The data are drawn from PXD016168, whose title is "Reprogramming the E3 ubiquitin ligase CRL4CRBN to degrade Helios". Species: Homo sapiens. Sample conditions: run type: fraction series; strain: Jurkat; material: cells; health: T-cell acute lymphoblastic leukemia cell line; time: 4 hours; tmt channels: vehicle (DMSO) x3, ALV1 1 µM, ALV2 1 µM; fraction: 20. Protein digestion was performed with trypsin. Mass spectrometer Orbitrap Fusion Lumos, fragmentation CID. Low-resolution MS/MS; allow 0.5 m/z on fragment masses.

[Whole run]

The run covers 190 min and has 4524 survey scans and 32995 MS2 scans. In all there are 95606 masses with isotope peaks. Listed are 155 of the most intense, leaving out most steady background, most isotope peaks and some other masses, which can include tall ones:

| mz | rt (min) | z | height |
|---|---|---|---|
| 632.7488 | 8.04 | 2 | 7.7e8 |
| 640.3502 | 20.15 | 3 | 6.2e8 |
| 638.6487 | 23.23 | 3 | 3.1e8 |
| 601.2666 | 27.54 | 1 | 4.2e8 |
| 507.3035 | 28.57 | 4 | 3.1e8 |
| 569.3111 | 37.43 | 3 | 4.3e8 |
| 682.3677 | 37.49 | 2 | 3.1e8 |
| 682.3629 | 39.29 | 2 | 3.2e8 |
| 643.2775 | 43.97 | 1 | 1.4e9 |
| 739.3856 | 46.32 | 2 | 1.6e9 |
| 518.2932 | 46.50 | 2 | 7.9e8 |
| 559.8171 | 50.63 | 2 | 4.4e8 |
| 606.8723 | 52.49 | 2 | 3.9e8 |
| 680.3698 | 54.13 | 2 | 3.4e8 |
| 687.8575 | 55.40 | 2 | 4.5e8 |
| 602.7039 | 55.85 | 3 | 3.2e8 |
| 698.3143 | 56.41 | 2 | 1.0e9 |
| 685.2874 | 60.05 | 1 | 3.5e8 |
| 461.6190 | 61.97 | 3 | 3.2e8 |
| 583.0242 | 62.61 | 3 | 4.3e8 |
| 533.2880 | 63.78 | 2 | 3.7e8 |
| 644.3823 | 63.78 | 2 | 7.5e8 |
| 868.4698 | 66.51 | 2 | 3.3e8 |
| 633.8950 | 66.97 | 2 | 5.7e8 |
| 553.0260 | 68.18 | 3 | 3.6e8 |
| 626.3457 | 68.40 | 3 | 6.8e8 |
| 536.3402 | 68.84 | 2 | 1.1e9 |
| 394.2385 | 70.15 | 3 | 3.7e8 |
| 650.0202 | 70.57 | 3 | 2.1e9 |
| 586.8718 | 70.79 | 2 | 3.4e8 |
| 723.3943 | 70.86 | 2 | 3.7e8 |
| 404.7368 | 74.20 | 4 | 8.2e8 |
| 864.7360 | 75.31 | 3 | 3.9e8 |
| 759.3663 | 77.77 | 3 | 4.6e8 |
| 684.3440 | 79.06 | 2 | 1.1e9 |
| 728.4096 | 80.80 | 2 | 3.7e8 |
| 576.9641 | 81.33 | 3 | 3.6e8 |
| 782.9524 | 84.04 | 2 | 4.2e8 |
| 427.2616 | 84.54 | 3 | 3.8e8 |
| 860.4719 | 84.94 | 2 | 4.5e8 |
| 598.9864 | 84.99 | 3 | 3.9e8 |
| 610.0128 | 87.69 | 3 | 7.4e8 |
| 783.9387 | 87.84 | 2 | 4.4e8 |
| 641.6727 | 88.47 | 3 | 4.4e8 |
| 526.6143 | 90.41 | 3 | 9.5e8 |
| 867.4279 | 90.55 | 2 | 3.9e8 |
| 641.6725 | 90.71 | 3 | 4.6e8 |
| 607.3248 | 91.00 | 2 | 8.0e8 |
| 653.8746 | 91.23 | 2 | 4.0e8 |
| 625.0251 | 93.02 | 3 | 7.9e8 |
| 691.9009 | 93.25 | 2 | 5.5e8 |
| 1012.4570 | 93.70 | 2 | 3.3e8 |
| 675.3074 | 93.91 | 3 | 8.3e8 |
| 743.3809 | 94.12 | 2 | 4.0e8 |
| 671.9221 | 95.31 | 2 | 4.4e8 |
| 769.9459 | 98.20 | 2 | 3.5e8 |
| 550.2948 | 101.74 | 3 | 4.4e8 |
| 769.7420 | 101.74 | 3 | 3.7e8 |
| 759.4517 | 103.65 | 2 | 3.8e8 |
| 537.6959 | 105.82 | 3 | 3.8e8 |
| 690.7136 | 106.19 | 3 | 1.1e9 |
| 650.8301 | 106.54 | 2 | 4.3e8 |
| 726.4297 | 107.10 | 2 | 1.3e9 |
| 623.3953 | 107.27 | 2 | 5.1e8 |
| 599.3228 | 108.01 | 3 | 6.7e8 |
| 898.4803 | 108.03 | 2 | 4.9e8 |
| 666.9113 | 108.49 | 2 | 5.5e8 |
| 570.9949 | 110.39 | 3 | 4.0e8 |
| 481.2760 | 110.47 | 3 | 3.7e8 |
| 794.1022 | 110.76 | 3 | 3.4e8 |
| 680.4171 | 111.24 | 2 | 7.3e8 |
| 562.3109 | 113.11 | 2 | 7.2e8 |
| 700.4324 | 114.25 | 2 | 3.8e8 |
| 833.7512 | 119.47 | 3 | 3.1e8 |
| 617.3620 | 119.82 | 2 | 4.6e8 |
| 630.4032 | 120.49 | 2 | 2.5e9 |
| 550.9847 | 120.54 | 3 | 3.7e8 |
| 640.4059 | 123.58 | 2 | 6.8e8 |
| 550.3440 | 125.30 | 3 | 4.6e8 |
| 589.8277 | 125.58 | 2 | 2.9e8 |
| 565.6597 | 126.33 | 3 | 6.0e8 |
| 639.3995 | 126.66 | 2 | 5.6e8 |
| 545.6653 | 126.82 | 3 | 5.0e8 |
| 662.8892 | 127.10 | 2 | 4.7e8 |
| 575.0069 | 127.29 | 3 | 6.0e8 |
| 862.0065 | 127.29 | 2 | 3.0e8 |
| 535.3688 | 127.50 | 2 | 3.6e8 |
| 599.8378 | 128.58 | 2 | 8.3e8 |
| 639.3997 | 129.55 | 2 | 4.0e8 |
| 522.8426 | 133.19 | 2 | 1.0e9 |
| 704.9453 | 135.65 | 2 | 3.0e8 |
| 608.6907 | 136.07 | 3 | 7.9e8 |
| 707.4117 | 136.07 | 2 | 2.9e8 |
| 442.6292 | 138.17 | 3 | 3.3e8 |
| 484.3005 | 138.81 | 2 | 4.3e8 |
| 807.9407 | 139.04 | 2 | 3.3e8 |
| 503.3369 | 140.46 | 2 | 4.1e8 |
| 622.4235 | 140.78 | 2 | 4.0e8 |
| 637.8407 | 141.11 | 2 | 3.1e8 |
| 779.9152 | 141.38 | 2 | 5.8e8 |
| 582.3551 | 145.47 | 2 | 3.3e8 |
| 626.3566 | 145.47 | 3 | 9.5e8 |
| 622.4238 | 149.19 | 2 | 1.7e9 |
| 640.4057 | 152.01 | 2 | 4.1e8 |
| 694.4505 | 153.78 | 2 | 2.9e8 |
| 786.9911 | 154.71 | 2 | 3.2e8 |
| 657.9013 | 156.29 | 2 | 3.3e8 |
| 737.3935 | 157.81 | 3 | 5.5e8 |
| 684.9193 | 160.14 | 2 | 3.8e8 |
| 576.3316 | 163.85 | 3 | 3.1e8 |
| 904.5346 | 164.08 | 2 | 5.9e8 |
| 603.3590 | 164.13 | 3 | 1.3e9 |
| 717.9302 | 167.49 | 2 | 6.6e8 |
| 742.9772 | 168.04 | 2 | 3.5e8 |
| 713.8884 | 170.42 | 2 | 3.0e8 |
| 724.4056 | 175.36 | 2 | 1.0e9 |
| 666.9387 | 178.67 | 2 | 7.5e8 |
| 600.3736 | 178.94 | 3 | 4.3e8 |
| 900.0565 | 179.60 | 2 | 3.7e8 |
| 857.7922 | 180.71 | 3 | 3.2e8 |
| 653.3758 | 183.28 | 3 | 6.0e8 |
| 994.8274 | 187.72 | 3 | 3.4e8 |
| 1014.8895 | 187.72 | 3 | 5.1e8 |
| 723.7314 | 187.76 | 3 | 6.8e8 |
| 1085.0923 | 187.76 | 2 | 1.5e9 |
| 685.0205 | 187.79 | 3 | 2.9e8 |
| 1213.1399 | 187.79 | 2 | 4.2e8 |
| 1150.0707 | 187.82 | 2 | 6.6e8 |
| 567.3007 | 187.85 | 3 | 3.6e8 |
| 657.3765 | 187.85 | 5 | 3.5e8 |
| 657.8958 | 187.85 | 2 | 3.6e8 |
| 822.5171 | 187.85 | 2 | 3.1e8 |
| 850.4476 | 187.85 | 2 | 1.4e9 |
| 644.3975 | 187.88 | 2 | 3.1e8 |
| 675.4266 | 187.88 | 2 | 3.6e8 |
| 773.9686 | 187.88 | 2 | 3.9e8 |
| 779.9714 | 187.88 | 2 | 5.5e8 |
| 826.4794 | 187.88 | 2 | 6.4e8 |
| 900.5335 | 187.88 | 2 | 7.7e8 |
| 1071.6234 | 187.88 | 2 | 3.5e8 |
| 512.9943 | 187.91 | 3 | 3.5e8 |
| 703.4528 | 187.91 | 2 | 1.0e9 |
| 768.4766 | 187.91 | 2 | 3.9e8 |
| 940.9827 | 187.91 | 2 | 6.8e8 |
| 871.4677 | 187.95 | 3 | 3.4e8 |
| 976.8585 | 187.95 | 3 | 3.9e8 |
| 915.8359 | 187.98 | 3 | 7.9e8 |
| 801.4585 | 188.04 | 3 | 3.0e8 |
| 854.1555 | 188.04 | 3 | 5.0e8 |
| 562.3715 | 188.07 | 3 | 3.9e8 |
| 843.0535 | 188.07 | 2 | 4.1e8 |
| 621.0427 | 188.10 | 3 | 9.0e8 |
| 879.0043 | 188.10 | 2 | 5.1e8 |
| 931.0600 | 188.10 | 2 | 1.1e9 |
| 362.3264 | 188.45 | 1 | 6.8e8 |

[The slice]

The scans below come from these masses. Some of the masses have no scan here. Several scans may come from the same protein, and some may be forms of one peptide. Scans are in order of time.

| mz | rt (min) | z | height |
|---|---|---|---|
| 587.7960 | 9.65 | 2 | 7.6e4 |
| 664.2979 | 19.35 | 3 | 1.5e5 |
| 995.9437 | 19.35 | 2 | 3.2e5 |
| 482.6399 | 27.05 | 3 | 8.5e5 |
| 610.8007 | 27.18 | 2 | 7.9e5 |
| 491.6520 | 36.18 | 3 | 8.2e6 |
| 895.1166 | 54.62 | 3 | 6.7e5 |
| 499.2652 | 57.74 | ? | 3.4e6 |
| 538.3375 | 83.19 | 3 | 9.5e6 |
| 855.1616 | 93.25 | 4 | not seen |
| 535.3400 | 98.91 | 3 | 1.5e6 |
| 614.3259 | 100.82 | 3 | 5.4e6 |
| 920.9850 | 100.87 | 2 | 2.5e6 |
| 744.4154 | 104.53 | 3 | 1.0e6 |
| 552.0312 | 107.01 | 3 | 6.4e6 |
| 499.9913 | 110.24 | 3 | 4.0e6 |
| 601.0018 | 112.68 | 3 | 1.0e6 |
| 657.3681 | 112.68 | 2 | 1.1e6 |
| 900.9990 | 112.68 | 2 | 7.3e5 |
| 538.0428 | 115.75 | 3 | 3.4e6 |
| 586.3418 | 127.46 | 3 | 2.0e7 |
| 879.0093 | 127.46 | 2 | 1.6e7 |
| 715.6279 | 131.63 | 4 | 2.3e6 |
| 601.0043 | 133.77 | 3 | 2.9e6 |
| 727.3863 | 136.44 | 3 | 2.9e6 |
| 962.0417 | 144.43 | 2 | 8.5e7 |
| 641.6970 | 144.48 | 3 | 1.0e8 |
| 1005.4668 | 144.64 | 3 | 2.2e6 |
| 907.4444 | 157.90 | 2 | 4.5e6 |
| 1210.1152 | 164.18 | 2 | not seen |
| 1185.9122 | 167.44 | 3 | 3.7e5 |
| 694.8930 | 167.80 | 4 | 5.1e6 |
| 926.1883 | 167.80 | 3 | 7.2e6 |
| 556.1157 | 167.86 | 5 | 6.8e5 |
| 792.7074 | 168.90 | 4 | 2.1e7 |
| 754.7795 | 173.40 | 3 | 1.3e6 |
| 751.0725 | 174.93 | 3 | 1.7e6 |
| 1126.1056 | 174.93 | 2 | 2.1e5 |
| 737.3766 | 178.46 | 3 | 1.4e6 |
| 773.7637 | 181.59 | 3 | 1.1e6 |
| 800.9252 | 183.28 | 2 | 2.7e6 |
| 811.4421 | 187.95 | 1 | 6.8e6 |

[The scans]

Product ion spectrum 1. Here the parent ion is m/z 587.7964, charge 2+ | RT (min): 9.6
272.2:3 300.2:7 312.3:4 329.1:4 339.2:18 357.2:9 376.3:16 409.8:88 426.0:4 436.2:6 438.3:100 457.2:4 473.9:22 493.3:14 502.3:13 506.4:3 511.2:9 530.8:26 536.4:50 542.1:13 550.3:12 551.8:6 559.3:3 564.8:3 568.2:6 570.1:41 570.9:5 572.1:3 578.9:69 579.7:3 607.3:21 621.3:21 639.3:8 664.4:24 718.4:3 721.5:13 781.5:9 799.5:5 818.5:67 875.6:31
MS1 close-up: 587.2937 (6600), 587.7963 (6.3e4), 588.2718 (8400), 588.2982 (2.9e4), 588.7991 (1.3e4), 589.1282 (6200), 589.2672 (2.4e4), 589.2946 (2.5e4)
Interpretation: none found

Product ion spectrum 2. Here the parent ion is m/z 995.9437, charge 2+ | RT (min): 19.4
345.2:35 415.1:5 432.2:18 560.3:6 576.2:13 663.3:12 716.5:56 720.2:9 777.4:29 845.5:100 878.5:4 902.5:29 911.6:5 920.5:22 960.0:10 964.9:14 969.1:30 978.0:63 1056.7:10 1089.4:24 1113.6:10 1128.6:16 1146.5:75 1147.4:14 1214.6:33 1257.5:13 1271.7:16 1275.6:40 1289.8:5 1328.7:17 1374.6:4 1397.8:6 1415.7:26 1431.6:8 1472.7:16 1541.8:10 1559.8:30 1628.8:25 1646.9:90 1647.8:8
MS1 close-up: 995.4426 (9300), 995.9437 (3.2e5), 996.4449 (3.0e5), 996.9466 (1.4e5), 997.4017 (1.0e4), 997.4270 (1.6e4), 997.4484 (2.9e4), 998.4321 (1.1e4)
Interpretation: [+229.1629]-SDQGVEGPGGTGGSGSSPND
Confidence in the match: very strong
Assignments: 845.5 = b6 | 1646.9 = b17 | 1146.5 = y14 | 716.5 = b5 | 1275.6 = y15 | 345.2 = y3 | 1214.6 = b11 | 1559.8 = y18 or b16 | 777.4 = y9 | 902.5 = b7 | 1415.7 = b14 | 1628.8 = b17-H2O | 1089.4 = y13 | 432.2 = y4 or b2 | 1328.7 = b13 | 1472.7 = b15 | 1271.7 = b12 | 1147.4 = y14+i | 1257.5 = y15-H2O | 576.2 = y6 | 663.3 = y7 | 1056.7 = b9 | 1113.6 = b10 | 1541.8 = b16-H2O | 720.2 = y8 | 1647.8 = b17+i | 1431.6 = y17 | 560.3 = b3 | 1397.8 = b14-H2O | 415.1 = y4-NH3 | 878.5 = y10 | 1374.6 = y16

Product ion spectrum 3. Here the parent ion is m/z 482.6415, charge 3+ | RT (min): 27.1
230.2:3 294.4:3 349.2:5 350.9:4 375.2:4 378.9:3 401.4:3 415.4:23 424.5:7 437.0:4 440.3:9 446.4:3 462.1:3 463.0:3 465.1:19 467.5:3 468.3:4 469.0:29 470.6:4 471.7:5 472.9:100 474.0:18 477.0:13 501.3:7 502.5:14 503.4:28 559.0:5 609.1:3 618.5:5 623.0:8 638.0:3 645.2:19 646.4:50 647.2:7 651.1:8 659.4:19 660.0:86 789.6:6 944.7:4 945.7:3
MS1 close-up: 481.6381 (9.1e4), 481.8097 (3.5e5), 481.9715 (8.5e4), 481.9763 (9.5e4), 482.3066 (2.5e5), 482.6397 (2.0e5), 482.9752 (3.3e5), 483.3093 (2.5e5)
Interpretation: QTK[+229.1629]LEIQK[+229.1629]
Confidence in the match: moderate
Assignments: 415.4 = b5^2 | 659.4 = y7^2 | 477.0 = precursor-H2O^3 | 440.3 = y7^3 | 471.7 = b6^2 | 350.9 = b4^2 | 609.1 = y6^2 | 294.4 = b3^2 | 230.2 = b2

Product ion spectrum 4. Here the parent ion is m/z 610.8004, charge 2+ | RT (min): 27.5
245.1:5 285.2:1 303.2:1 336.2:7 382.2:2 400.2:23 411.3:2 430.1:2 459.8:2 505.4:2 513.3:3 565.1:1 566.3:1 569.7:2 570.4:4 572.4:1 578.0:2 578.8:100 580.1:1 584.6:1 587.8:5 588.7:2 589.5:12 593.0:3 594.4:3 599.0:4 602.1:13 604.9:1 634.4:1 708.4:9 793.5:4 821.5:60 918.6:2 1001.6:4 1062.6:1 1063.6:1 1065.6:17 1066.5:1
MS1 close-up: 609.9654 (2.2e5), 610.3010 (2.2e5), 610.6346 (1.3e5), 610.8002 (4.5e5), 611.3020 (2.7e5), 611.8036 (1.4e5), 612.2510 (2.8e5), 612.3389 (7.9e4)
Interpretation: [+229.1629]-SNYNLPM[+15.9949]H
Confidence in the match: very strong
Assignments: 821.5 = b5 | 400.2 = y3 | 1065.6 = b7 | 602.1 = precursor-H2O^2 | 708.4 = b4 | 793.5 = a5 | 594.4 = b3 | 513.3 = y4 | 918.6 = b6 | 1066.5 = b7+i | 303.2 = y2

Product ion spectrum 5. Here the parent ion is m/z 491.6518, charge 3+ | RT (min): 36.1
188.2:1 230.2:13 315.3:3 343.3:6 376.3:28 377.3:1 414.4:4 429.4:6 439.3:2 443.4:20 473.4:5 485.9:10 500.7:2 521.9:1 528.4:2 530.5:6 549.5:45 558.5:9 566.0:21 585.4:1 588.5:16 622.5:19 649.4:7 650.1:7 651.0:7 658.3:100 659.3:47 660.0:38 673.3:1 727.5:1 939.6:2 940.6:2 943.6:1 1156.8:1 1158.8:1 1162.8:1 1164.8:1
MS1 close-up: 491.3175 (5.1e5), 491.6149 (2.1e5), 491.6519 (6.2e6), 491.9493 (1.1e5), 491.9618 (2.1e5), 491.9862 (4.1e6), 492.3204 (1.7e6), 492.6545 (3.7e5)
Interpretation: [+229.1629]-LANK[+229.1629]PDK[+229.1629]
Confidence in the match: very strong
Assignments: 549.5 = b6^2 | 376.3 = y1 | 566.0 = y6^2 | 443.4 = b4^2 | 588.5 = y3 | 485.9 = precursor-H2O^3 | 343.3 = b1 | 530.5 = y5^2 | 414.4 = b2 | 315.3 = a1 | 528.4 = b3 | 377.3 = y1+i

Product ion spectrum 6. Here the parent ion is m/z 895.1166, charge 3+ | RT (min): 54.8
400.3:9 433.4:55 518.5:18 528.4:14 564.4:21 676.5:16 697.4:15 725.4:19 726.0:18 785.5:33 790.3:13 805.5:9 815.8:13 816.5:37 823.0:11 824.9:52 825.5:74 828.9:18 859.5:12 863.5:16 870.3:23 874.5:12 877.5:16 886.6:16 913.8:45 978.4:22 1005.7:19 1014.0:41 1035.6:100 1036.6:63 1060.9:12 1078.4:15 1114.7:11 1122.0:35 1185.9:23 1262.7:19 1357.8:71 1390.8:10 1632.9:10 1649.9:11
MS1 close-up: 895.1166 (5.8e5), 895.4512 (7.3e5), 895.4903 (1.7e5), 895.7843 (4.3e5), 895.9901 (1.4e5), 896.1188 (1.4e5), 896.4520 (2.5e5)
Interpretation: VTLQSEAESC[+57.0215]EGK[+229.1629]PDC[+57.0215]VTSK[+229.1629]
Confidence in the match: very strong
Assignments: 1035.6 = y7 | 1036.6 = y7+i | 824.9 = b13^2 | 913.8 = y12^2 | 1014.0 = y14^2 | 1122.0 = y16^2 | 1185.9 = y17^2 | 870.3 = y11^2 | 978.4 = y13^2 | 564.4 = y3 | 725.4 = y9^2 | 828.9 = y18^3 | 518.5 = y7^2 | 1078.4 = y15^2 | 790.3 = y10^2 | 815.8 = b13-H2O^2 | 1060.9 = b17^2 | 805.5 = y5-H2O

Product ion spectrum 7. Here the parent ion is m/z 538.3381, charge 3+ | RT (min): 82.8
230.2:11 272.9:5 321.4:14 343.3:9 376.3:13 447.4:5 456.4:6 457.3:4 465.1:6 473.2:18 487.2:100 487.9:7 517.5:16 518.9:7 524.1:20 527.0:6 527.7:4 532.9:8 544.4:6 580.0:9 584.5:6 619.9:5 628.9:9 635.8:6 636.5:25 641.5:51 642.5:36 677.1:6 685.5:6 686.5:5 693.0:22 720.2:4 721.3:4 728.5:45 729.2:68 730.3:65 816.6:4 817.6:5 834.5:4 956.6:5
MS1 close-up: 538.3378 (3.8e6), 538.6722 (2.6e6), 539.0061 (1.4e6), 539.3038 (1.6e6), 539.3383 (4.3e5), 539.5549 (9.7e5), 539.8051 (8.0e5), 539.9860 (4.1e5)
Interpretation: [+229.1629]-LIQTMRPPAK[+229.1629]
Confidence in the match: very strong
Assignments: 487.2 = b6^2 | 641.5 = y4 | 321.4 = y4^2 | 376.3 = y1 | 343.3 = b1 | 685.5 = b4 | 544.4 = y3 | 465.1 = y6^2 | 584.5 = b3 | 456.4 = b2 | 447.4 = y2 | 272.9 = y3^2 | 816.6 = b5

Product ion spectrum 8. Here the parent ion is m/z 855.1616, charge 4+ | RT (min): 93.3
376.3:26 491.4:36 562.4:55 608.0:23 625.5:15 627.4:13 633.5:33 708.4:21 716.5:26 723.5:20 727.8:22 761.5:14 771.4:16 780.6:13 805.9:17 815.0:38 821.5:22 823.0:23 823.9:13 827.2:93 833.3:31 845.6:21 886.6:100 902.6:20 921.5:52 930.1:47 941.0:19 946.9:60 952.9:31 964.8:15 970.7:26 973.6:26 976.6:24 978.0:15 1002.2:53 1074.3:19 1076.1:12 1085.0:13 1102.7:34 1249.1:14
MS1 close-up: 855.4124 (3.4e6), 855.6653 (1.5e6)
Compared with scan 2, the neutral mass is about 1426.74 Da heavier. The peaks in common include scan 2's b5, b6 and b7.
Interpretation: [+229.1629]-SDQGVEGPGGTGGSGSSPNDPVTNIC[+57.0215]QAADK[+229.1629]
Confidence in the match: very strong
Assignments: 886.6 = y14^2 | 562.4 = y3 | 1002.2 = y17^2 | 921.5 = y6 | 930.1 = y15^2 | 815.0 = b17-H2O^2 | 491.4 = y2 | 1102.7 = y20^2 | 633.5 = y4 | 716.5 = b5 | 973.6 = y16^2 | 376.3 = y1 | 608.0 = b11^2 | 845.6 = b6 | 708.4 = b14^2 | 723.5 = y11^2 | 902.6 = b7 | 1074.3 = y19^2 | 771.4 = b16-H2O^2 | 625.5 = y9^2 | 978.0 = b20-H2O^2 | 761.5 = y5 | 1249.1 = b25^2 | 780.6 = b16^2 | 1085.0 = b22^2 | 1076.1 = b22-H2O^2

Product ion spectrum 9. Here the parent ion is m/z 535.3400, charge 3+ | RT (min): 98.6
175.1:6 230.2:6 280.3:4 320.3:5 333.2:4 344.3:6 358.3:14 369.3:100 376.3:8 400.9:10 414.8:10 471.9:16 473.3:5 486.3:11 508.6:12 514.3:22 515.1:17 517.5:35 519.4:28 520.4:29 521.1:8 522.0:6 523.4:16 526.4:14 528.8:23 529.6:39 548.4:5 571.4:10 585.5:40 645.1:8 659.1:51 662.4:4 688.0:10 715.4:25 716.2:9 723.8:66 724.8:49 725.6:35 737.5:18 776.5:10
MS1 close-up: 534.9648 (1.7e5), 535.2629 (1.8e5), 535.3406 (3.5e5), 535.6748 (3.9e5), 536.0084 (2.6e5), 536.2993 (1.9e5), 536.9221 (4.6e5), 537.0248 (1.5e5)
Interpretation: [+229.1629]-K[+229.1629]QINNIFLR
Confidence in the match: very strong
Assignments: 659.1 = b7^2 | 585.5 = b6^2 | 529.6 = precursor-H2O^3 | 715.4 = b2 or b8^2 | 528.8 = b5^2 | 471.9 = b4^2 | 358.3 = b2^2 | 414.8 = b3^2 | 776.5 = y6 | 175.1 = y1 | 548.4 = y4 | 662.4 = y5

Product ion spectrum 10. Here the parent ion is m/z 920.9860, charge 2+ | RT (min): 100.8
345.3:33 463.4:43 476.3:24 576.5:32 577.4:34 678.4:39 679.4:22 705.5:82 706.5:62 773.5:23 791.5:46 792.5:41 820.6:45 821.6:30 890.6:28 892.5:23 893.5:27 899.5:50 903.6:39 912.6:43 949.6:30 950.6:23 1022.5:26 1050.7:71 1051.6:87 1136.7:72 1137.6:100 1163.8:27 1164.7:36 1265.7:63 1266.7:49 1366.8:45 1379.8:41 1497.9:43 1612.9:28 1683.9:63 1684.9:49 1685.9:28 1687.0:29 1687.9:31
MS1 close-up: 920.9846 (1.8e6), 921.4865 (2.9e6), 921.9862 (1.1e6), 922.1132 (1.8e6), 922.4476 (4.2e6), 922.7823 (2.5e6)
Interpretation: [+229.1629]-DMTTITEDEISK[+229.1629]
Confidence in the match: very strong
Assignments: 705.5 = y4 | 1136.7 = b8 | 1050.7 = y7 | 1265.7 = b9 | 1266.7 = b9+i | 791.5 = b5 | 820.6 = y5 | 463.4 = y2 | 678.4 = b4 | 577.4 = b3 | 345.3 = b1 | 576.5 = y3 | 949.6 = y6 | 821.6 = y5+i | 1163.8 = y8 | 476.3 = b2 | 950.6 = y6+i | 773.5 = b5-H2O | 892.5 = b6 | 679.4 = b4+i

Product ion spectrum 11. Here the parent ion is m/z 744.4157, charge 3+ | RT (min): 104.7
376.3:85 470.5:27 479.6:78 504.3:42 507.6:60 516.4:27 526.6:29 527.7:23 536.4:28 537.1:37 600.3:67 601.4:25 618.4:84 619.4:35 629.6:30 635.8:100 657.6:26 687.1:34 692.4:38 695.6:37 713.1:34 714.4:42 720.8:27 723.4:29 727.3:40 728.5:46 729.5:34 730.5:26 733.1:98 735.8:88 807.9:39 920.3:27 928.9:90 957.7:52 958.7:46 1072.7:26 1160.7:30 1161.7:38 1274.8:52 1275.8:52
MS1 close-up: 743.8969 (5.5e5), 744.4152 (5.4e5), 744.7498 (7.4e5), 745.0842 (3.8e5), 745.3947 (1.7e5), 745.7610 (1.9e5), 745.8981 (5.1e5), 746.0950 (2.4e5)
Interpretation: [+229.1629]-IVSQTSSVENPLENQK[+229.1629]
Confidence in the match: strong
Assignments: 928.9 = b15^2 | 376.3 = y1 | 618.4 = y3 | 479.6 = y6^2 | 507.6 = b8-H2O^2 | 957.7 = y6 | 1274.8 = b10 | 1275.8 = b10+i | 504.3 = y2 | 807.9 = b13^2 | 619.4 = y3+i | 1160.7 = b9 | 536.4 = y7^2 | 516.4 = b8^2 | 657.6 = b4

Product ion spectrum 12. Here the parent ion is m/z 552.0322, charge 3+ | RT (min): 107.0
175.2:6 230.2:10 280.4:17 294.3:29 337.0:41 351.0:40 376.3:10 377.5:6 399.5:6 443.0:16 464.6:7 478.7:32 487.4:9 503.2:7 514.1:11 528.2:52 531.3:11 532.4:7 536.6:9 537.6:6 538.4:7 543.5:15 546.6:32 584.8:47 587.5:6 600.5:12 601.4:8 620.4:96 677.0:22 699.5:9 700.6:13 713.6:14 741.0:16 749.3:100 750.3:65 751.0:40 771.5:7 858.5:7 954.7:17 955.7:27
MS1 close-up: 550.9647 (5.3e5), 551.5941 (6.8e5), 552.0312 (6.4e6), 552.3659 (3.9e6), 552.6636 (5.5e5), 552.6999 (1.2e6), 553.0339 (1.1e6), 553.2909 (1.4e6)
Interpretation: [+229.1629]-K[+229.1629]LPSAVIALQR
Confidence in the match: very strong
Assignments: 620.4 = b8^2 | 528.2 = b6^2 | 584.8 = b7^2 | 478.7 = b5^2 | 294.3 = b1^2 | 955.7 = b5 | 954.7 = y9 | 443.0 = b4^2 | 741.0 = b10^2 | 700.6 = b2 | 600.5 = y5 | 487.4 = y4 | 699.5 = y6 | 587.5 = b1 | 175.2 = y1

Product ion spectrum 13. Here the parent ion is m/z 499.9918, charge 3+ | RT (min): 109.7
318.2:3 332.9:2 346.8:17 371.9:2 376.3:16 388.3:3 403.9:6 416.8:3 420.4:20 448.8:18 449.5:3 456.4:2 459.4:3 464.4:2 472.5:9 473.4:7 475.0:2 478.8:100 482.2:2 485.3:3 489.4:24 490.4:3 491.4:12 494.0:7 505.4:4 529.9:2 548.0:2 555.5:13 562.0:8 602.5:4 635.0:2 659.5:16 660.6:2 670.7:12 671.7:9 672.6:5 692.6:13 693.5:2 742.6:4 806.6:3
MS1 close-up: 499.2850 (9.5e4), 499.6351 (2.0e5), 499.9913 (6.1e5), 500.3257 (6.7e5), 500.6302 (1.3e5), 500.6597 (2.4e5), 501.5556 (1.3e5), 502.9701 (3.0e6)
Interpretation: [+229.1629]-LLVHM[+15.9949]GLLK[+229.1629]
Confidence in the match: very strong
Assignments: 489.4 = y2 | 420.4 = b5^2 | 448.8 = b6^2 | 346.8 = b4^2 | 659.5 = y4 | 376.3 = y1 | 692.6 = b4 | 555.5 = b3 | 472.5 = y6^2 | 562.0 = b8^2 | 403.9 = y5^2 | 505.4 = b7^2 | 602.5 = y3 | 806.6 = y5 | 490.4 = y2+i | 660.6 = y4+i | 456.4 = b2 | 693.5 = b4+i

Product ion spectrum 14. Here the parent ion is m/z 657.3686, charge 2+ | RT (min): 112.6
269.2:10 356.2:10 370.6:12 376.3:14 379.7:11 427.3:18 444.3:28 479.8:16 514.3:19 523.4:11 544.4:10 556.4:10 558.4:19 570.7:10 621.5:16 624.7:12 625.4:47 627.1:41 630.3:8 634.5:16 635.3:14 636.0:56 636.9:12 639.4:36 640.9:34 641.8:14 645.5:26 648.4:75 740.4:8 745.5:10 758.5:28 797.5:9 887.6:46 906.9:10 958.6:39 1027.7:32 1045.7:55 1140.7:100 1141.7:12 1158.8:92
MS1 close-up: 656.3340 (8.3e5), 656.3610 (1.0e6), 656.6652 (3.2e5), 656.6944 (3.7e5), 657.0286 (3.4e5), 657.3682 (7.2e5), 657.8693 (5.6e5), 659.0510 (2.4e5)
Interpretation: [+229.1629]-SLQSLEASLH
Confidence in the match: very strong
Assignments: 1140.7 = b9-H2O | 1158.8 = b9 | 648.4 = precursor-H2O^2 | 1045.7 = b8 | 887.6 = b6 | 958.6 = b7 | 1027.7 = b8-H2O | 758.5 = b5 | 645.5 = b4 | 558.4 = b3 | 427.3 = y4 | 269.2 = y2 | 356.2 = y3 | 556.4 = y5

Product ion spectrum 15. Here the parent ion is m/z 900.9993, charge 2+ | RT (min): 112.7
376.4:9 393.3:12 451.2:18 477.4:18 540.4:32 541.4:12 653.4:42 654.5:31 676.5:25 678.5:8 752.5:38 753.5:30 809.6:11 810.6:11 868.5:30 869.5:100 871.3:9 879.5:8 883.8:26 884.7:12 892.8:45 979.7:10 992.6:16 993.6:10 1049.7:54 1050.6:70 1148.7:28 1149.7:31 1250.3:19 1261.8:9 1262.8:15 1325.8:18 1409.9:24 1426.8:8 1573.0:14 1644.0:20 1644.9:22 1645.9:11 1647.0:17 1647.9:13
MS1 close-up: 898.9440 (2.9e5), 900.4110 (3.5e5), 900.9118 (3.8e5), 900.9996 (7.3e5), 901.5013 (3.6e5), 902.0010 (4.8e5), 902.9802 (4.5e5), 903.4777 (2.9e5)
Interpretation: [+229.1629]-YFLVGSNNAETK[+229.1629]
Confidence in the match: very strong
Assignments: 1049.7 = y8 | 653.4 = b3 | 752.5 = b4 | 540.4 = b2 | 868.5 = a6 | 1148.7 = y9 | 477.4 = y2 | 992.6 = y7 or b7-H2O | 393.3 = b1 | 541.4 = b2+i | 809.6 = b5 | 376.4 = y1 | 1261.8 = y10

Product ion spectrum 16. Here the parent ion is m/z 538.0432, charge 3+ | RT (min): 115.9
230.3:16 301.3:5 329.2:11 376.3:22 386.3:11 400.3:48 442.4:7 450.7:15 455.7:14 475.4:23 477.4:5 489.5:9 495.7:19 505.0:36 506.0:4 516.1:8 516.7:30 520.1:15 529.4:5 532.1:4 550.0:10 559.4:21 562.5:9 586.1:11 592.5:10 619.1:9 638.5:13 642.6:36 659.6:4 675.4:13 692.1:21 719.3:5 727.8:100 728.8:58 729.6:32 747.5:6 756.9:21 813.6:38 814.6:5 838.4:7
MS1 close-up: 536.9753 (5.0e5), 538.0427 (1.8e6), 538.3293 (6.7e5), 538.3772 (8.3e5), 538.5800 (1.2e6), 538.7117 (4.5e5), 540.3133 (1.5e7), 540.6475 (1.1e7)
Interpretation: [+229.1629]-VLK[+229.1629]PGGLLK[+229.1629]
Confidence in the match: very strong
Assignments: 400.3 = b3^2 | 813.6 = y6 | 642.6 = y8^2 | 376.3 = y1 | 329.2 = b1 | 586.1 = y7^2 | 562.5 = b7^2 | 489.5 = y2 | 619.1 = b8^2 | 442.4 = b2 | 814.6 = y6+i | 301.3 = a1 | 477.4 = b5^2 | 532.1 = precursor-H2O^3 | 659.6 = y4

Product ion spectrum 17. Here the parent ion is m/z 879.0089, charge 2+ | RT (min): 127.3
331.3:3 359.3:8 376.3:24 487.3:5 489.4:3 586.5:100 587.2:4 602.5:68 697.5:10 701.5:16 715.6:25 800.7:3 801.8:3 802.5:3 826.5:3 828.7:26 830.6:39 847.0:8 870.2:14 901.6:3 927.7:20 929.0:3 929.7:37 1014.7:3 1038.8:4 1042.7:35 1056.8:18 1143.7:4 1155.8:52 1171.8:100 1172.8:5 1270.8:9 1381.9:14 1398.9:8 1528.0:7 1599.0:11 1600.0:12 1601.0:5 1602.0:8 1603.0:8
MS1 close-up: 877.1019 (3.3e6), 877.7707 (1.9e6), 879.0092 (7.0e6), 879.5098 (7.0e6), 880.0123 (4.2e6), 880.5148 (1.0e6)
Interpretation: [+229.1629]-EQDVEVLEPLK[+229.1629]
Confidence in the match: very strong
Assignments: 1171.8 = b8 | 586.5 = y3 | 602.5 = b3 | 1155.8 = y8 | 830.6 = b5 | 929.7 = b6 | 1042.7 = b7 | 828.7 = y5 | 715.6 = y4 | 376.3 = y1 | 927.7 = y6 | 1056.8 = y7 | 701.5 = b4 | 870.2 = precursor-H2O^2 | 1381.9 = b10 | 697.5 = y4-H2O | 1270.8 = y9 | 1398.9 = y10 | 359.3 = b1 | 487.3 = b2 | 1172.8 = b8+i | 1038.8 = y7-H2O | 1143.7 = a8 | 331.3 = a1 | 901.6 = a6 | 489.4 = y2 | 1014.7 = a7

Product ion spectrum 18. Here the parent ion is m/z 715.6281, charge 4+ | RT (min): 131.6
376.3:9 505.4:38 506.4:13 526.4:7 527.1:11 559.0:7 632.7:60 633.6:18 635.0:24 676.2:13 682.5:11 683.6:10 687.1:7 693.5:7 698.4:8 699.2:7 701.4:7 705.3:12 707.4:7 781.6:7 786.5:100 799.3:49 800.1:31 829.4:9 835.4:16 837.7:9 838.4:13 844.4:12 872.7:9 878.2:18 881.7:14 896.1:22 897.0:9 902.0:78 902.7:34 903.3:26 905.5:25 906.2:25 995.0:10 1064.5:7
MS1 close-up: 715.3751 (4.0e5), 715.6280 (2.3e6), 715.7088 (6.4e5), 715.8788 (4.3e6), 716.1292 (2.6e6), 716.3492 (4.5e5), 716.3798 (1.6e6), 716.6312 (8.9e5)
Interpretation: [+229.1629]-TGFFVNRPDSYC[+57.0215]SILRPDEK[+229.1629]
Confidence in the match: strong
Assignments: 632.7 = b9^2 | 799.3 = y11^2 | 505.4 = y2 | 896.1 = y13-H2O^2 | 506.4 = y2+i | 676.2 = b10^2 | 682.5 = b4 | 376.3 = y1 | 837.7 = b12^2 | 526.4 = b7^2 | 781.6 = b5

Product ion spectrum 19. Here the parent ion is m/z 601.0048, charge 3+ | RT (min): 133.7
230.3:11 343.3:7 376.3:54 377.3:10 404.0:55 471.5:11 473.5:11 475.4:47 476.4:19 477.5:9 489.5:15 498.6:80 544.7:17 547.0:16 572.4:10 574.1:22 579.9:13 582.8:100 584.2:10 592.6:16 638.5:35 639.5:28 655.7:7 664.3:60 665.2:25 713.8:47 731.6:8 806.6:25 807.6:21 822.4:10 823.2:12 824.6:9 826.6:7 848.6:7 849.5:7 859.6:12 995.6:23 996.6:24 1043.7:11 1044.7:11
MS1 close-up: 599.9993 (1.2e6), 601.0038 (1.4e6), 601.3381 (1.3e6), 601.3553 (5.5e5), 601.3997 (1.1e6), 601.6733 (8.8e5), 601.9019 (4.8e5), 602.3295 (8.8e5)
Interpretation: [+229.1629]-LYDLNM[+15.9949]PAYVK[+229.1629]
Confidence in the match: very strong
Assignments: 582.8 = b8^2 | 498.6 = b6^2 | 664.3 = b9^2 | 404.0 = y5^2 | 376.3 = y1 | 475.4 = y2 | 713.8 = b10^2 | 638.5 = y3 | 806.6 = y5 | 995.6 = b6 | 476.4 = y2+i | 547.0 = b7^2 | 489.5 = b6-H2O^2 | 377.3 = y1+i | 848.6 = b5 | 343.3 = b1

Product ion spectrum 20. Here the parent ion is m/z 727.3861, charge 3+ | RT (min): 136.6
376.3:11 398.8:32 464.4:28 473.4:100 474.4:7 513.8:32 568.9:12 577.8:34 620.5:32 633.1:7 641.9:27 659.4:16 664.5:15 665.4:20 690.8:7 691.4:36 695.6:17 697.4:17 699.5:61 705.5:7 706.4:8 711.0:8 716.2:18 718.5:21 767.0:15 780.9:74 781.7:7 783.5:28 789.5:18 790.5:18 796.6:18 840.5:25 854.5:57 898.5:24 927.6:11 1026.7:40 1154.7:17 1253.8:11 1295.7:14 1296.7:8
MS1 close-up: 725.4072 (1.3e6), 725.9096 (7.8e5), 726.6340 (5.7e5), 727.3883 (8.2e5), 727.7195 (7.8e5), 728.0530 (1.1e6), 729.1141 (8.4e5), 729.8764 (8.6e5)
Interpretation: [+229.1629]-MALNHMVQQDYFPK[+229.1629]
Confidence in the match: very strong
Assignments: 473.4 = y2 | 780.9 = b11^2 | 699.5 = b10^2 | 854.5 = b12^2 | 1026.7 = y6 or b7 | 577.8 = y7^2 or b8^2 | 620.5 = y3 | 398.8 = b5^2 | 513.8 = b7^2 | 783.5 = y4 | 464.4 = b6^2 | 641.9 = b9^2 | 898.5 = y5 | 796.6 = b5 | 1154.7 = y7 or b8 | 659.4 = b4 | 568.9 = b8-H2O^2 or y7-H2O^2 | 376.3 = y1 | 927.6 = b6 | 1253.8 = y8 | 474.4 = y2+i | 633.1 = b9-H2O^2

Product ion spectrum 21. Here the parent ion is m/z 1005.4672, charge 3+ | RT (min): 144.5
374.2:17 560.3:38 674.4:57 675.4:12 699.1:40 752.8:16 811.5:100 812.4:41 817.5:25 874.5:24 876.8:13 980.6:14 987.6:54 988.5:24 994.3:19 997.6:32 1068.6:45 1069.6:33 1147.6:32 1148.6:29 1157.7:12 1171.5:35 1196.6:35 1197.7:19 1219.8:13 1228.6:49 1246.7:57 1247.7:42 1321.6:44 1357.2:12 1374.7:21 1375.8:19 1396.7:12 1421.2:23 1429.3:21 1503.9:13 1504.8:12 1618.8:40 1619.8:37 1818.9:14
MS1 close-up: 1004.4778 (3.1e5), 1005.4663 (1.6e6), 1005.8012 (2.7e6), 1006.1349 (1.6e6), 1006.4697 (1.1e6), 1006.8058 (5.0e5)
Interpretation: [+229.1629]-GPC[+57.0215]SWGLC[+57.0215]VQEDSLQAWHNGEAQR
Confidence in the match: very strong
Assignments: 811.5 = y7 | 1246.7 = b9 | 674.4 = y6 | 987.6 = b7 | 1068.6 = y9 | 1247.7 = b9+i | 812.4 = y7+i | 699.1 = y12^2 | 1618.8 = b12 | 560.3 = y5 | 1619.8 = b12+i | 1196.6 = y10 | 1171.5 = b18^2 | 1069.6 = y9+i | 1147.6 = b8 | 997.6 = y8 | 1148.6 = b8+i | 817.5 = b5 | 874.5 = b6 | 988.5 = b7+i | 1374.7 = b10 | 1375.8 = b10+i | 1197.7 = y10+i | 374.2 = y3 | 1818.9 = b14 | 980.6 = y8-NH3 | 1503.9 = b11 | 1504.8 = b11+i | 675.4 = y6+i | 1396.7 = y12

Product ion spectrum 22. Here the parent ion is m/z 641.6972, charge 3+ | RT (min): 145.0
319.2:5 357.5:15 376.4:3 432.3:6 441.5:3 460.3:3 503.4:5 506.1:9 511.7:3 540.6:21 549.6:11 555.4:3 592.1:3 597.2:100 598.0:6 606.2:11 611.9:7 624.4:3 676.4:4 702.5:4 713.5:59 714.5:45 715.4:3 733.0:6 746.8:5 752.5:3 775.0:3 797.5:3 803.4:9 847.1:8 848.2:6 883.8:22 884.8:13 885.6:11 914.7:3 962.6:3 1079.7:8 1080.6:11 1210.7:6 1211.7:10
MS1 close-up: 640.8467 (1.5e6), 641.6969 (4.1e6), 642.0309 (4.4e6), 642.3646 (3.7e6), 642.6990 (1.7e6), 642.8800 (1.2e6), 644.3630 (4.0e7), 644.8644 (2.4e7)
Interpretation: [+229.1629]-PSPIQEESIPIALSGR
Confidence in the match: strong
Assignments: 597.2 = b9-H2O^2 | 713.5 = y7 | 540.6 = b8-H2O^2 | 357.5 = y7^2 | 1080.6 = b8-NH3 | 549.6 = b8^2 | 606.2 = b9^2 | 803.4 = b13^2 | 506.1 = b7^2 | 1079.7 = b8-H2O | 432.3 = y4 | 1210.7 = b9 | 503.4 = y5 | 319.2 = y3 | 624.4 = b4 | 752.5 = b5

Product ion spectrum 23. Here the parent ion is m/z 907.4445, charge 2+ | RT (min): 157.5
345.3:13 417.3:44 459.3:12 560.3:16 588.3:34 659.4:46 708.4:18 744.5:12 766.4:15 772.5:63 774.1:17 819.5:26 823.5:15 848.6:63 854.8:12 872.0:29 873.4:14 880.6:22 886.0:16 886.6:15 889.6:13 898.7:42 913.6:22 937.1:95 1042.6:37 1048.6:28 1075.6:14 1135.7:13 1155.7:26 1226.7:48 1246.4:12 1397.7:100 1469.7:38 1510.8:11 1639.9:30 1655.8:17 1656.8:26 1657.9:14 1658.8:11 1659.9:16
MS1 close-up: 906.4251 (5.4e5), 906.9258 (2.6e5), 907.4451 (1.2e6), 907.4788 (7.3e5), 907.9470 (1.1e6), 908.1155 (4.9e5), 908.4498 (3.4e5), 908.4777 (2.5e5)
Interpretation: [+229.1629]-DNEAIEFSFDLER
Confidence in the match: very strong
Assignments: 1397.7 = b10 | 772.5 = b5 | 1226.7 = y10 | 659.4 = b4 | 417.3 = y3 | 898.7 = precursor-H2O^2 | 1469.7 = y12 | 1042.6 = y8 | 588.3 = b3 | 1639.9 = b12 | 1048.6 = b7 | 1155.7 = y9 | 913.6 = y7 | 560.3 = a3 | 766.4 = y6 | 345.3 = b1 | 1135.7 = b8 | 459.3 = b2 | 744.5 = a5 | 1510.8 = b11

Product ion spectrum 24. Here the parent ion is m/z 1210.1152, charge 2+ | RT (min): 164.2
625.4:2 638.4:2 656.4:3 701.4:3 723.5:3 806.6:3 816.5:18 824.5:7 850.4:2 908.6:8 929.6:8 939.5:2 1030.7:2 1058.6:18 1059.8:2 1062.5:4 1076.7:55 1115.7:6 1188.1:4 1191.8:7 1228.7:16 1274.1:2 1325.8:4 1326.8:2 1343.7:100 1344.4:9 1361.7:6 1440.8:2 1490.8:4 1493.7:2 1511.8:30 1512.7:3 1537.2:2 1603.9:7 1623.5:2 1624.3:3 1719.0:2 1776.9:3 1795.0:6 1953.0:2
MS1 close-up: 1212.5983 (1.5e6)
Interpretation: [+229.1629]-EENVDIEGLDPAPSVSALTPH
Confidence in the match: very strong
Assignments: 1343.7 = b10 | 1076.7 = y11 | 1511.8 = b12 | 816.5 = b5 | 1058.6 = b7 | 1228.7 = b9 | 929.6 = b6 | 908.6 = y9 | 1191.8 = y12 | 1603.9 = y16 | 1361.7 = y14 | 1115.7 = b8 | 1795.0 = b15 | 1490.8 = y15 | 1325.8 = b10-H2O | 1512.7 = b12+i | 701.4 = b4 | 1776.9 = b15-H2O | 625.4 = y6 | 1953.0 = b17 | 1030.7 = a7 | 1440.8 = b11 | 1719.0 = y17 | 1059.8 = b7+i

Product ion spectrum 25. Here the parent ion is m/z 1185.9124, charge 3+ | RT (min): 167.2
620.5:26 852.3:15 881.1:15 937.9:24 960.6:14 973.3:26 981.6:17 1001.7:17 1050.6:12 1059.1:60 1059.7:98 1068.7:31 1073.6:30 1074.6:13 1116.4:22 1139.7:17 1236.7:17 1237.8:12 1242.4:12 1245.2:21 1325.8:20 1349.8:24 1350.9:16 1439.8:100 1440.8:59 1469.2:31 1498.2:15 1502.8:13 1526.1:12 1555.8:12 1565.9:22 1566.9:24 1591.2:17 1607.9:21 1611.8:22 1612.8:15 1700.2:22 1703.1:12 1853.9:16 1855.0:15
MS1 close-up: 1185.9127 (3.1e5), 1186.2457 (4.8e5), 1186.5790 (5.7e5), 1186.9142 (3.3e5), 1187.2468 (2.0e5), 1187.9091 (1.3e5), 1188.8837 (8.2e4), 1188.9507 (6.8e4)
Interpretation: [+229.1629]-LYNPENIYLSEHGGGAGN[+0.9840]NWASGFSQGEK[+229.1629]
Confidence in the match: weak
Lower-ranked matches: [+229.1629]-LYNPENIYLSEHGGGAGNN[+0.9840]WASGFSQGEK[+229.1629] (very weak); [+229.1629]-LYNPEN[+0.9840]IYLSEHGGGAGNNWASGFSQGEK[+229.1629] (very weak)
Assignments under the best match: 1439.8 = y11 | 1059.1 = b18^2 | 1440.8 = y11+i | 1469.2 = y26^2 | 1068.7 = y8 | 1073.6 = b7 | 973.3 = b16^2 | 620.5 = b3 | 1566.9 = b11+i | 1349.8 = b9 | 937.9 = b15^2 | 1565.9 = b11 | 1611.8 = y13 | 1116.4 = b19^2 | 1325.8 = y10 | 981.6 = y7 | 1139.7 = y9 | 1591.2 = b28^2 | 1001.7 = b17^2 | 1236.7 = b8 | 1350.9 = b9+i | 1853.9 = y17 | 1855.0 = y17+i | 852.3 = b12^2 | 1612.8 = y13+i | 960.6 = b6 | 1074.6 = b7+i | 1242.4 = y22^2 | 1526.1 = y27^2 or b27^2 | 1237.8 = b8+i

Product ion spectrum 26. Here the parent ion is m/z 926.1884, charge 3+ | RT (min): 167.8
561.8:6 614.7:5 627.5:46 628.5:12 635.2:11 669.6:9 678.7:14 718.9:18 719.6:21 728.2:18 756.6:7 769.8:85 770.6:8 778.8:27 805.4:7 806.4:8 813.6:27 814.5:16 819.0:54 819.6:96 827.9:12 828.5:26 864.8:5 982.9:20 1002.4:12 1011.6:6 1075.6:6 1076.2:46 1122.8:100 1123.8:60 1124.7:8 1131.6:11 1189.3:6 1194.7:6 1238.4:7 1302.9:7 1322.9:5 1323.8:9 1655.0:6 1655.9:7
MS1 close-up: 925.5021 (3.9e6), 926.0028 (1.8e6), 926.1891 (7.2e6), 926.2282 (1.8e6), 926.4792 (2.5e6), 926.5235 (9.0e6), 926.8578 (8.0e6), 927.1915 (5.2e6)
Interpretation: [+229.1629]-C[+57.0215]PGPIITYHSVTVPLVGEPGPK[+229.1629]
Confidence in the match: very strong
Assignments: 1122.8 = y9 | 769.8 = b12-H2O^2 | 1123.8 = y9+i | 819.0 = b13-H2O^2 | 627.5 = y4 | 778.8 = b12^2 | 813.6 = y6 | 982.9 = b16^2 | 728.2 = b11^2 | 718.9 = b11-H2O^2 | 814.5 = y6+i | 678.7 = b10^2 | 827.9 = b13^2 | 628.5 = y4+i | 1002.4 = b17-H2O^2 | 635.2 = b9^2 | 1131.6 = b8 | 1655.9 = b13+i | 756.6 = y5 | 1075.6 = b18^2 | 561.8 = y9^2 | 1194.7 = y21^2 | 1655.0 = b13 | 1322.9 = y11

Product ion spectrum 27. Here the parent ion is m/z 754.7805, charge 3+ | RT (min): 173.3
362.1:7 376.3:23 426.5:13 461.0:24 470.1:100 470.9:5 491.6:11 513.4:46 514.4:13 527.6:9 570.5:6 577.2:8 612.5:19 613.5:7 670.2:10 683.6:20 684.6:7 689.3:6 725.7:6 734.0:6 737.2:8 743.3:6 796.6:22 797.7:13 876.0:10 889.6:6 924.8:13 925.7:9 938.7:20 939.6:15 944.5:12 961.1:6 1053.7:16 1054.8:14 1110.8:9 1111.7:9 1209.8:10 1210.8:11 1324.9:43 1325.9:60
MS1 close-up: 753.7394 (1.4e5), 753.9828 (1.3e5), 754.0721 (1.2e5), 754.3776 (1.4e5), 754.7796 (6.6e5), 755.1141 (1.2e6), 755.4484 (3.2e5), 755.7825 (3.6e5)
Interpretation: [+229.1629]-ILNIIQGEVDPTQVHK[+229.1629]
Confidence in the match: very strong
Assignments: 470.1 = y6^2 | 513.4 = y2 | 1324.9 = b10 | 376.3 = y1 | 796.6 = b5 | 683.6 = b4 | 938.7 = y6 | 612.5 = y3 | 1053.7 = y7 | 939.6 = y6+i | 514.4 = y2+i | 797.7 = b5+i | 924.8 = b6 | 491.6 = b7^2 | 670.2 = y10^2 | 1209.8 = b9 | 1110.8 = b8 | 925.7 = b6+i | 527.6 = y7^2 or y12^3 | 577.2 = y8^2 | 684.6 = b4+i | 613.5 = y3+i | 570.5 = b3 | 734.0 = y11^2

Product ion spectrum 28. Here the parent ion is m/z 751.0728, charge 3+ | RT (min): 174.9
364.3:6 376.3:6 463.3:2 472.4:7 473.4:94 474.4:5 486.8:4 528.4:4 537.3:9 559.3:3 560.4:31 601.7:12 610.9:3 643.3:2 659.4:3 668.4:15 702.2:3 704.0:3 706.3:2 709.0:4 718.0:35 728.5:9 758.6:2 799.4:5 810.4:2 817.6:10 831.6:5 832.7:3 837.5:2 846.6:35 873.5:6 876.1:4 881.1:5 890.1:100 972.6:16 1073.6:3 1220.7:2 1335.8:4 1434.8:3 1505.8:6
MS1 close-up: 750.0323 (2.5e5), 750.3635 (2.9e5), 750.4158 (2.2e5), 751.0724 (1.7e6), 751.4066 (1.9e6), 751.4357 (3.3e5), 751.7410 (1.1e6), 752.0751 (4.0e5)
Interpretation: [+229.1629]-EIEGSQVTFDVAWSPK[+229.1629]
Confidence in the match: very strong
Assignments: 890.1 = b14^2 | 473.4 = y2 | 846.6 = b13^2 | 718.0 = b11^2 | 560.4 = y3 | 972.6 = b7 | 668.4 = b10^2 | 601.7 = b9-H2O^2 | 817.6 = y5 | 728.5 = y4-H2O | 537.3 = b8^2 | 472.4 = b2 | 376.3 = y1 | 1505.8 = b12 | 873.5 = b6 | 881.1 = b14-H2O^2 | 474.4 = y2+i | 528.4 = b8-H2O^2 | 1335.8 = b10 | 709.0 = b11-H2O^2 | 659.4 = b10-H2O^2 | 1073.6 = b8 | 610.9 = b9^2 | 1434.8 = b11 | 1220.7 = b9 | 837.5 = b13-H2O^2

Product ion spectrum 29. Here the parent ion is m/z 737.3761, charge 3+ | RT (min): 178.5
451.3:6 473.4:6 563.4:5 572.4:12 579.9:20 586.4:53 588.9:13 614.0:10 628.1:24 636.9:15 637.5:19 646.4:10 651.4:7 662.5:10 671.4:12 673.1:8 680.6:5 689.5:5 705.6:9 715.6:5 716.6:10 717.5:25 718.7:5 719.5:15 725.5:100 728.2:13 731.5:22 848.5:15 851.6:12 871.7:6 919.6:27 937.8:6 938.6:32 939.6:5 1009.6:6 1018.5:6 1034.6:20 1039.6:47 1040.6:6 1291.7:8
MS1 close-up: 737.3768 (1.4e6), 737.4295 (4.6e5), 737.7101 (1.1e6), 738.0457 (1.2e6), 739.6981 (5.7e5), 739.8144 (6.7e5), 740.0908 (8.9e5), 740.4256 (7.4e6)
Interpretation: [+229.1629]-VSGLMMAN[+0.9840]HTSISSLFER
Confidence in the match: very strong
Assignments: 586.4 = b4 or b9^2 | 1039.6 = y9 | 938.6 = y8 | 919.6 = b7 | 717.5 = b5 | 628.1 = b10-H2O^2 or y17^3 | 731.5 = precursor-H2O^3 | 1034.6 = b8 | 848.5 = b6 | 636.9 = b10^2 | 588.9 = y10^2 | 671.4 = b11-H2O^2 | 851.6 = y7 | 646.4 = y11^2 | 673.1 = y12-H2O^2 | 1291.7 = y11 | 651.4 = y5 | 473.4 = b3 | 1009.6 = b17-H2O^2 | 1040.6 = y9+i | 451.3 = y3 | 871.7 = b15-H2O^2 | 1018.5 = b17^2 | 680.6 = b11^2 | 689.5 = a5 | 939.6 = y8+i

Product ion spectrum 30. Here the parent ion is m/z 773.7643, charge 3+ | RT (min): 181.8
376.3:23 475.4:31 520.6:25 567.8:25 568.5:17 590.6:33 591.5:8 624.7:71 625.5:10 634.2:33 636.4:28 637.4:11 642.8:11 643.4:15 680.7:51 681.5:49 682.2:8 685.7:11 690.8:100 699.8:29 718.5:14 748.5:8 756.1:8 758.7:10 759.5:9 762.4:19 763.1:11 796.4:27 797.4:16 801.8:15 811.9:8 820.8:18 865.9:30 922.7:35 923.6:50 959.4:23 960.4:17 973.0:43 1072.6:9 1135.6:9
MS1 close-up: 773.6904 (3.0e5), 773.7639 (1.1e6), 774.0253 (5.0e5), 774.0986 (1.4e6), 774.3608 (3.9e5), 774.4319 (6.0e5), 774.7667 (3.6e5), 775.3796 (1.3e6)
Interpretation: [+229.1629]-ISHLPFDGTSLFGQDVK[+229.1629]
Confidence in the match: very strong
Assignments: 690.8 = b11-H2O^2 | 680.7 = b4 | 973.0 = b16^2 | 922.7 = y6 | 590.6 = y3 | 634.2 = b10-H2O^2 | 475.4 = y2 | 865.9 = b14^2 | 699.8 = b11^2 | 520.6 = b7^2 | 376.3 = y1 | 820.8 = y13^2 | 801.8 = b13^2 | 718.5 = y4 | 642.8 = b10^2 | 763.1 = y12-H2O^2 | 758.7 = y5-NH3 | 591.5 = y3+i | 811.9 = y13-H2O^2

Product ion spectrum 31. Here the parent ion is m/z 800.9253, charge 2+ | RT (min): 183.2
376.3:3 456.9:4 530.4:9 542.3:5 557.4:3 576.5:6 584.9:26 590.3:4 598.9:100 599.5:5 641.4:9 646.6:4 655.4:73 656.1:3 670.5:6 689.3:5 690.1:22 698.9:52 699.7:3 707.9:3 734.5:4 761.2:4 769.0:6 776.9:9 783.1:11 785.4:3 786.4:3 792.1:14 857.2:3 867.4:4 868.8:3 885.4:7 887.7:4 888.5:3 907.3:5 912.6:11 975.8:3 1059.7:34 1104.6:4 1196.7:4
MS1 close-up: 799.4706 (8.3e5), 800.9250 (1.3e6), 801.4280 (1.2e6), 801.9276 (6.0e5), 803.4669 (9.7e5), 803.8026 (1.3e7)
Interpretation: [+229.1629]-NVNIQNFHISW
Confidence in the match: very strong
Assignments: 598.9 = b8^2 | 655.4 = b9^2 | 698.9 = b10^2 | 1059.7 = b7 | 690.1 = b10-H2O^2 | 792.1 = precursor-H2O^2 | 912.6 = b6 | 670.5 = b4 | 542.3 = y4 | 689.3 = y5 | 1196.7 = b8 | 557.4 = b3 | 785.4 = y6-H2O

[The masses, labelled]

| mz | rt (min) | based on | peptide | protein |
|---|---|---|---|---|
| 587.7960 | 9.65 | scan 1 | not assigned | - |
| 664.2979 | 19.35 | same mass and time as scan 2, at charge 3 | [+229.1629]-SDQGVEGPGGTGGSGSSPND | RXRB |
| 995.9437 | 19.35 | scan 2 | [+229.1629]-SDQGVEGPGGTGGSGSSPND | RXRB |
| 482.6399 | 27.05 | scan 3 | QTK[+229.1629]LEIQK[+229.1629] (uncertain) | NSRP1, if the peptide is right |
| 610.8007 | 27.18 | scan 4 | [+229.1629]-SNYNLPM[+15.9949]H | RPL4 |
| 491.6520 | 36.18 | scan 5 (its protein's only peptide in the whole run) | [+229.1629]-LANK[+229.1629]PDK[+229.1629] | CDCA7L (rests on one peptide) |
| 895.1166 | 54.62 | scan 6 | VTLQSEAESC[+57.0215]EGK[+229.1629]PDC[+57.0215]VTSK[+229.1629] | ZNF451 |
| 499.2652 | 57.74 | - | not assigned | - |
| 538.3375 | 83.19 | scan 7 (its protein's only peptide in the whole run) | [+229.1629]-LIQTMRPPAK[+229.1629] | DHX8 (rests on one peptide) |
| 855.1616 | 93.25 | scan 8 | [+229.1629]-SDQGVEGPGGTGGSGSSPNDPVTNIC[+57.0215]QAADK[+229.1629] | RXRB |
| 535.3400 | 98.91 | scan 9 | [+229.1629]-K[+229.1629]QINNIFLR | PPP2R5E (or a close relative) |
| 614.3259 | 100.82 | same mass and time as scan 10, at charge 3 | [+229.1629]-DMTTITEDEISK[+229.1629] | CACTIN |
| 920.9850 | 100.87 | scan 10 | [+229.1629]-DMTTITEDEISK[+229.1629] | CACTIN |
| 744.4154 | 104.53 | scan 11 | [+229.1629]-IVSQTSSVENPLENQK[+229.1629] | ZNF451 |
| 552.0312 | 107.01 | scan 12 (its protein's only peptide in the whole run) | [+229.1629]-K[+229.1629]LPSAVIALQR | IQCB1 (rests on one peptide) |
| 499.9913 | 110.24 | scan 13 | [+229.1629]-LLVHM[+15.9949]GLLK[+229.1629] | RANGAP1 |
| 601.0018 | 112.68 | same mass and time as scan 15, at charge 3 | [+229.1629]-YFLVGSNNAETK[+229.1629] | FIG4 |
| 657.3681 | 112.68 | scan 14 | [+229.1629]-SLQSLEASLH | SMC3 |
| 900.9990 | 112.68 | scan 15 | [+229.1629]-YFLVGSNNAETK[+229.1629] | FIG4 |
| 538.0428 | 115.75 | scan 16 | [+229.1629]-VLK[+229.1629]PGGLLK[+229.1629] | RRP8 |
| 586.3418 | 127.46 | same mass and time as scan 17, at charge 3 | [+229.1629]-EQDVEVLEPLK[+229.1629] | BPTF |
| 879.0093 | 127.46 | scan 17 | [+229.1629]-EQDVEVLEPLK[+229.1629] | BPTF |
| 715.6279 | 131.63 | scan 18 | [+229.1629]-TGFFVNRPDSYC[+57.0215]SILRPDEK[+229.1629] | FIG4 |
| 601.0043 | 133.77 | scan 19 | [+229.1629]-LYDLNM[+15.9949]PAYVK[+229.1629] | NCK1 |
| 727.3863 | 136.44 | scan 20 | [+229.1629]-MALNHMVQQDYFPK[+229.1629] | RANGAP1 |
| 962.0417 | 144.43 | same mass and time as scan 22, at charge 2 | [+229.1629]-PSPIQEESIPIALSGR | DDX6 |
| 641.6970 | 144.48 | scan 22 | [+229.1629]-PSPIQEESIPIALSGR | DDX6 |
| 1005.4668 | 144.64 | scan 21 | [+229.1629]-GPC[+57.0215]SWGLC[+57.0215]VQEDSLQAWHNGEAQR | TRIM65 |
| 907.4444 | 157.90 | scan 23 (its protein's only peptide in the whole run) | [+229.1629]-DNEAIEFSFDLER | WNK1 (rests on one peptide) |
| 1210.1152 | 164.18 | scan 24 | [+229.1629]-EENVDIEGLDPAPSVSALTPH | VPS72 |
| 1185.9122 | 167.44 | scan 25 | [+229.1629]-LYNPENIYLSEHGGGAGN[+0.9840]NWASGFSQGEK[+229.1629] (site uncertain) | TUBG1 (or a close relative) |
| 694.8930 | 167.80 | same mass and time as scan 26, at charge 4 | [+229.1629]-C[+57.0215]PGPIITYHSVTVPLVGEPGPK[+229.1629] | VPS72 |
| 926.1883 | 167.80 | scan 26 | [+229.1629]-C[+57.0215]PGPIITYHSVTVPLVGEPGPK[+229.1629] | VPS72 |
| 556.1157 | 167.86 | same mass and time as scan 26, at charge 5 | [+229.1629]-C[+57.0215]PGPIITYHSVTVPLVGEPGPK[+229.1629] | VPS72 |
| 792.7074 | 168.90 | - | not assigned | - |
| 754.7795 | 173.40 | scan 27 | [+229.1629]-ILNIIQGEVDPTQVHK[+229.1629] | TUBG1 (or a close relative) |
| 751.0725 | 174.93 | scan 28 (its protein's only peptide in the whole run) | [+229.1629]-EIEGSQVTFDVAWSPK[+229.1629] | CTBS (rests on one peptide) |
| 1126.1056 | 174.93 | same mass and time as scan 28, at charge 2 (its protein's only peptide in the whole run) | [+229.1629]-EIEGSQVTFDVAWSPK[+229.1629] | CTBS (rests on one peptide) |
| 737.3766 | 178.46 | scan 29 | [+229.1629]-VSGLMMAN[+0.9840]HTSISSLFER | TUBG1 |
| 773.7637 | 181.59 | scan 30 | [+229.1629]-ISHLPFDGTSLFGQDVK[+229.1629] | ZNF451 |
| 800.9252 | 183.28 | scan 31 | [+229.1629]-NVNIQNFHISW | ACTN1 |
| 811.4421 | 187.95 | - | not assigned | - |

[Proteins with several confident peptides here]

- Scans 2 and 8: 2 peptides of Retinoic acid receptor RXR-beta (RXRB, P28702). These scans cover residues 315-345 of its 533 residues.
- Scans 6, 11 and 30: 3 peptides of Isoform 3 of E3 SUMO-protein ligase ZNF451 (ZNF451, Q9Y4E5-4). These scans cover residues 106-121, 274-293 and 474-490 of its 559 residues.
- Scans 13 and 20: 2 peptides of Ran GTPase-activating protein 1 (RANGAP1, P46060). These scans cover residues 516-524 and 540-553 of its 587 residues.
- Scans 15 and 18: 2 peptides of Polyphosphoinositide phosphatase (FIG4, Q92562). These scans cover residues 24-35 and 444-463 of its 907 residues.
- Scans 24 and 26: 2 peptides of Vacuolar protein sorting-associated protein 72 homolog (VPS72, Q15906). These scans cover residues 207-249 of its 364 residues.
- Scans 25, 27 and 29: 3 peptides of Tubulin gamma-1 chain (TUBG1, P23258). These scans cover residues 85-113, 320-335 and 373-390 of its 451 residues. 2 of the peptides could also come from a close relative.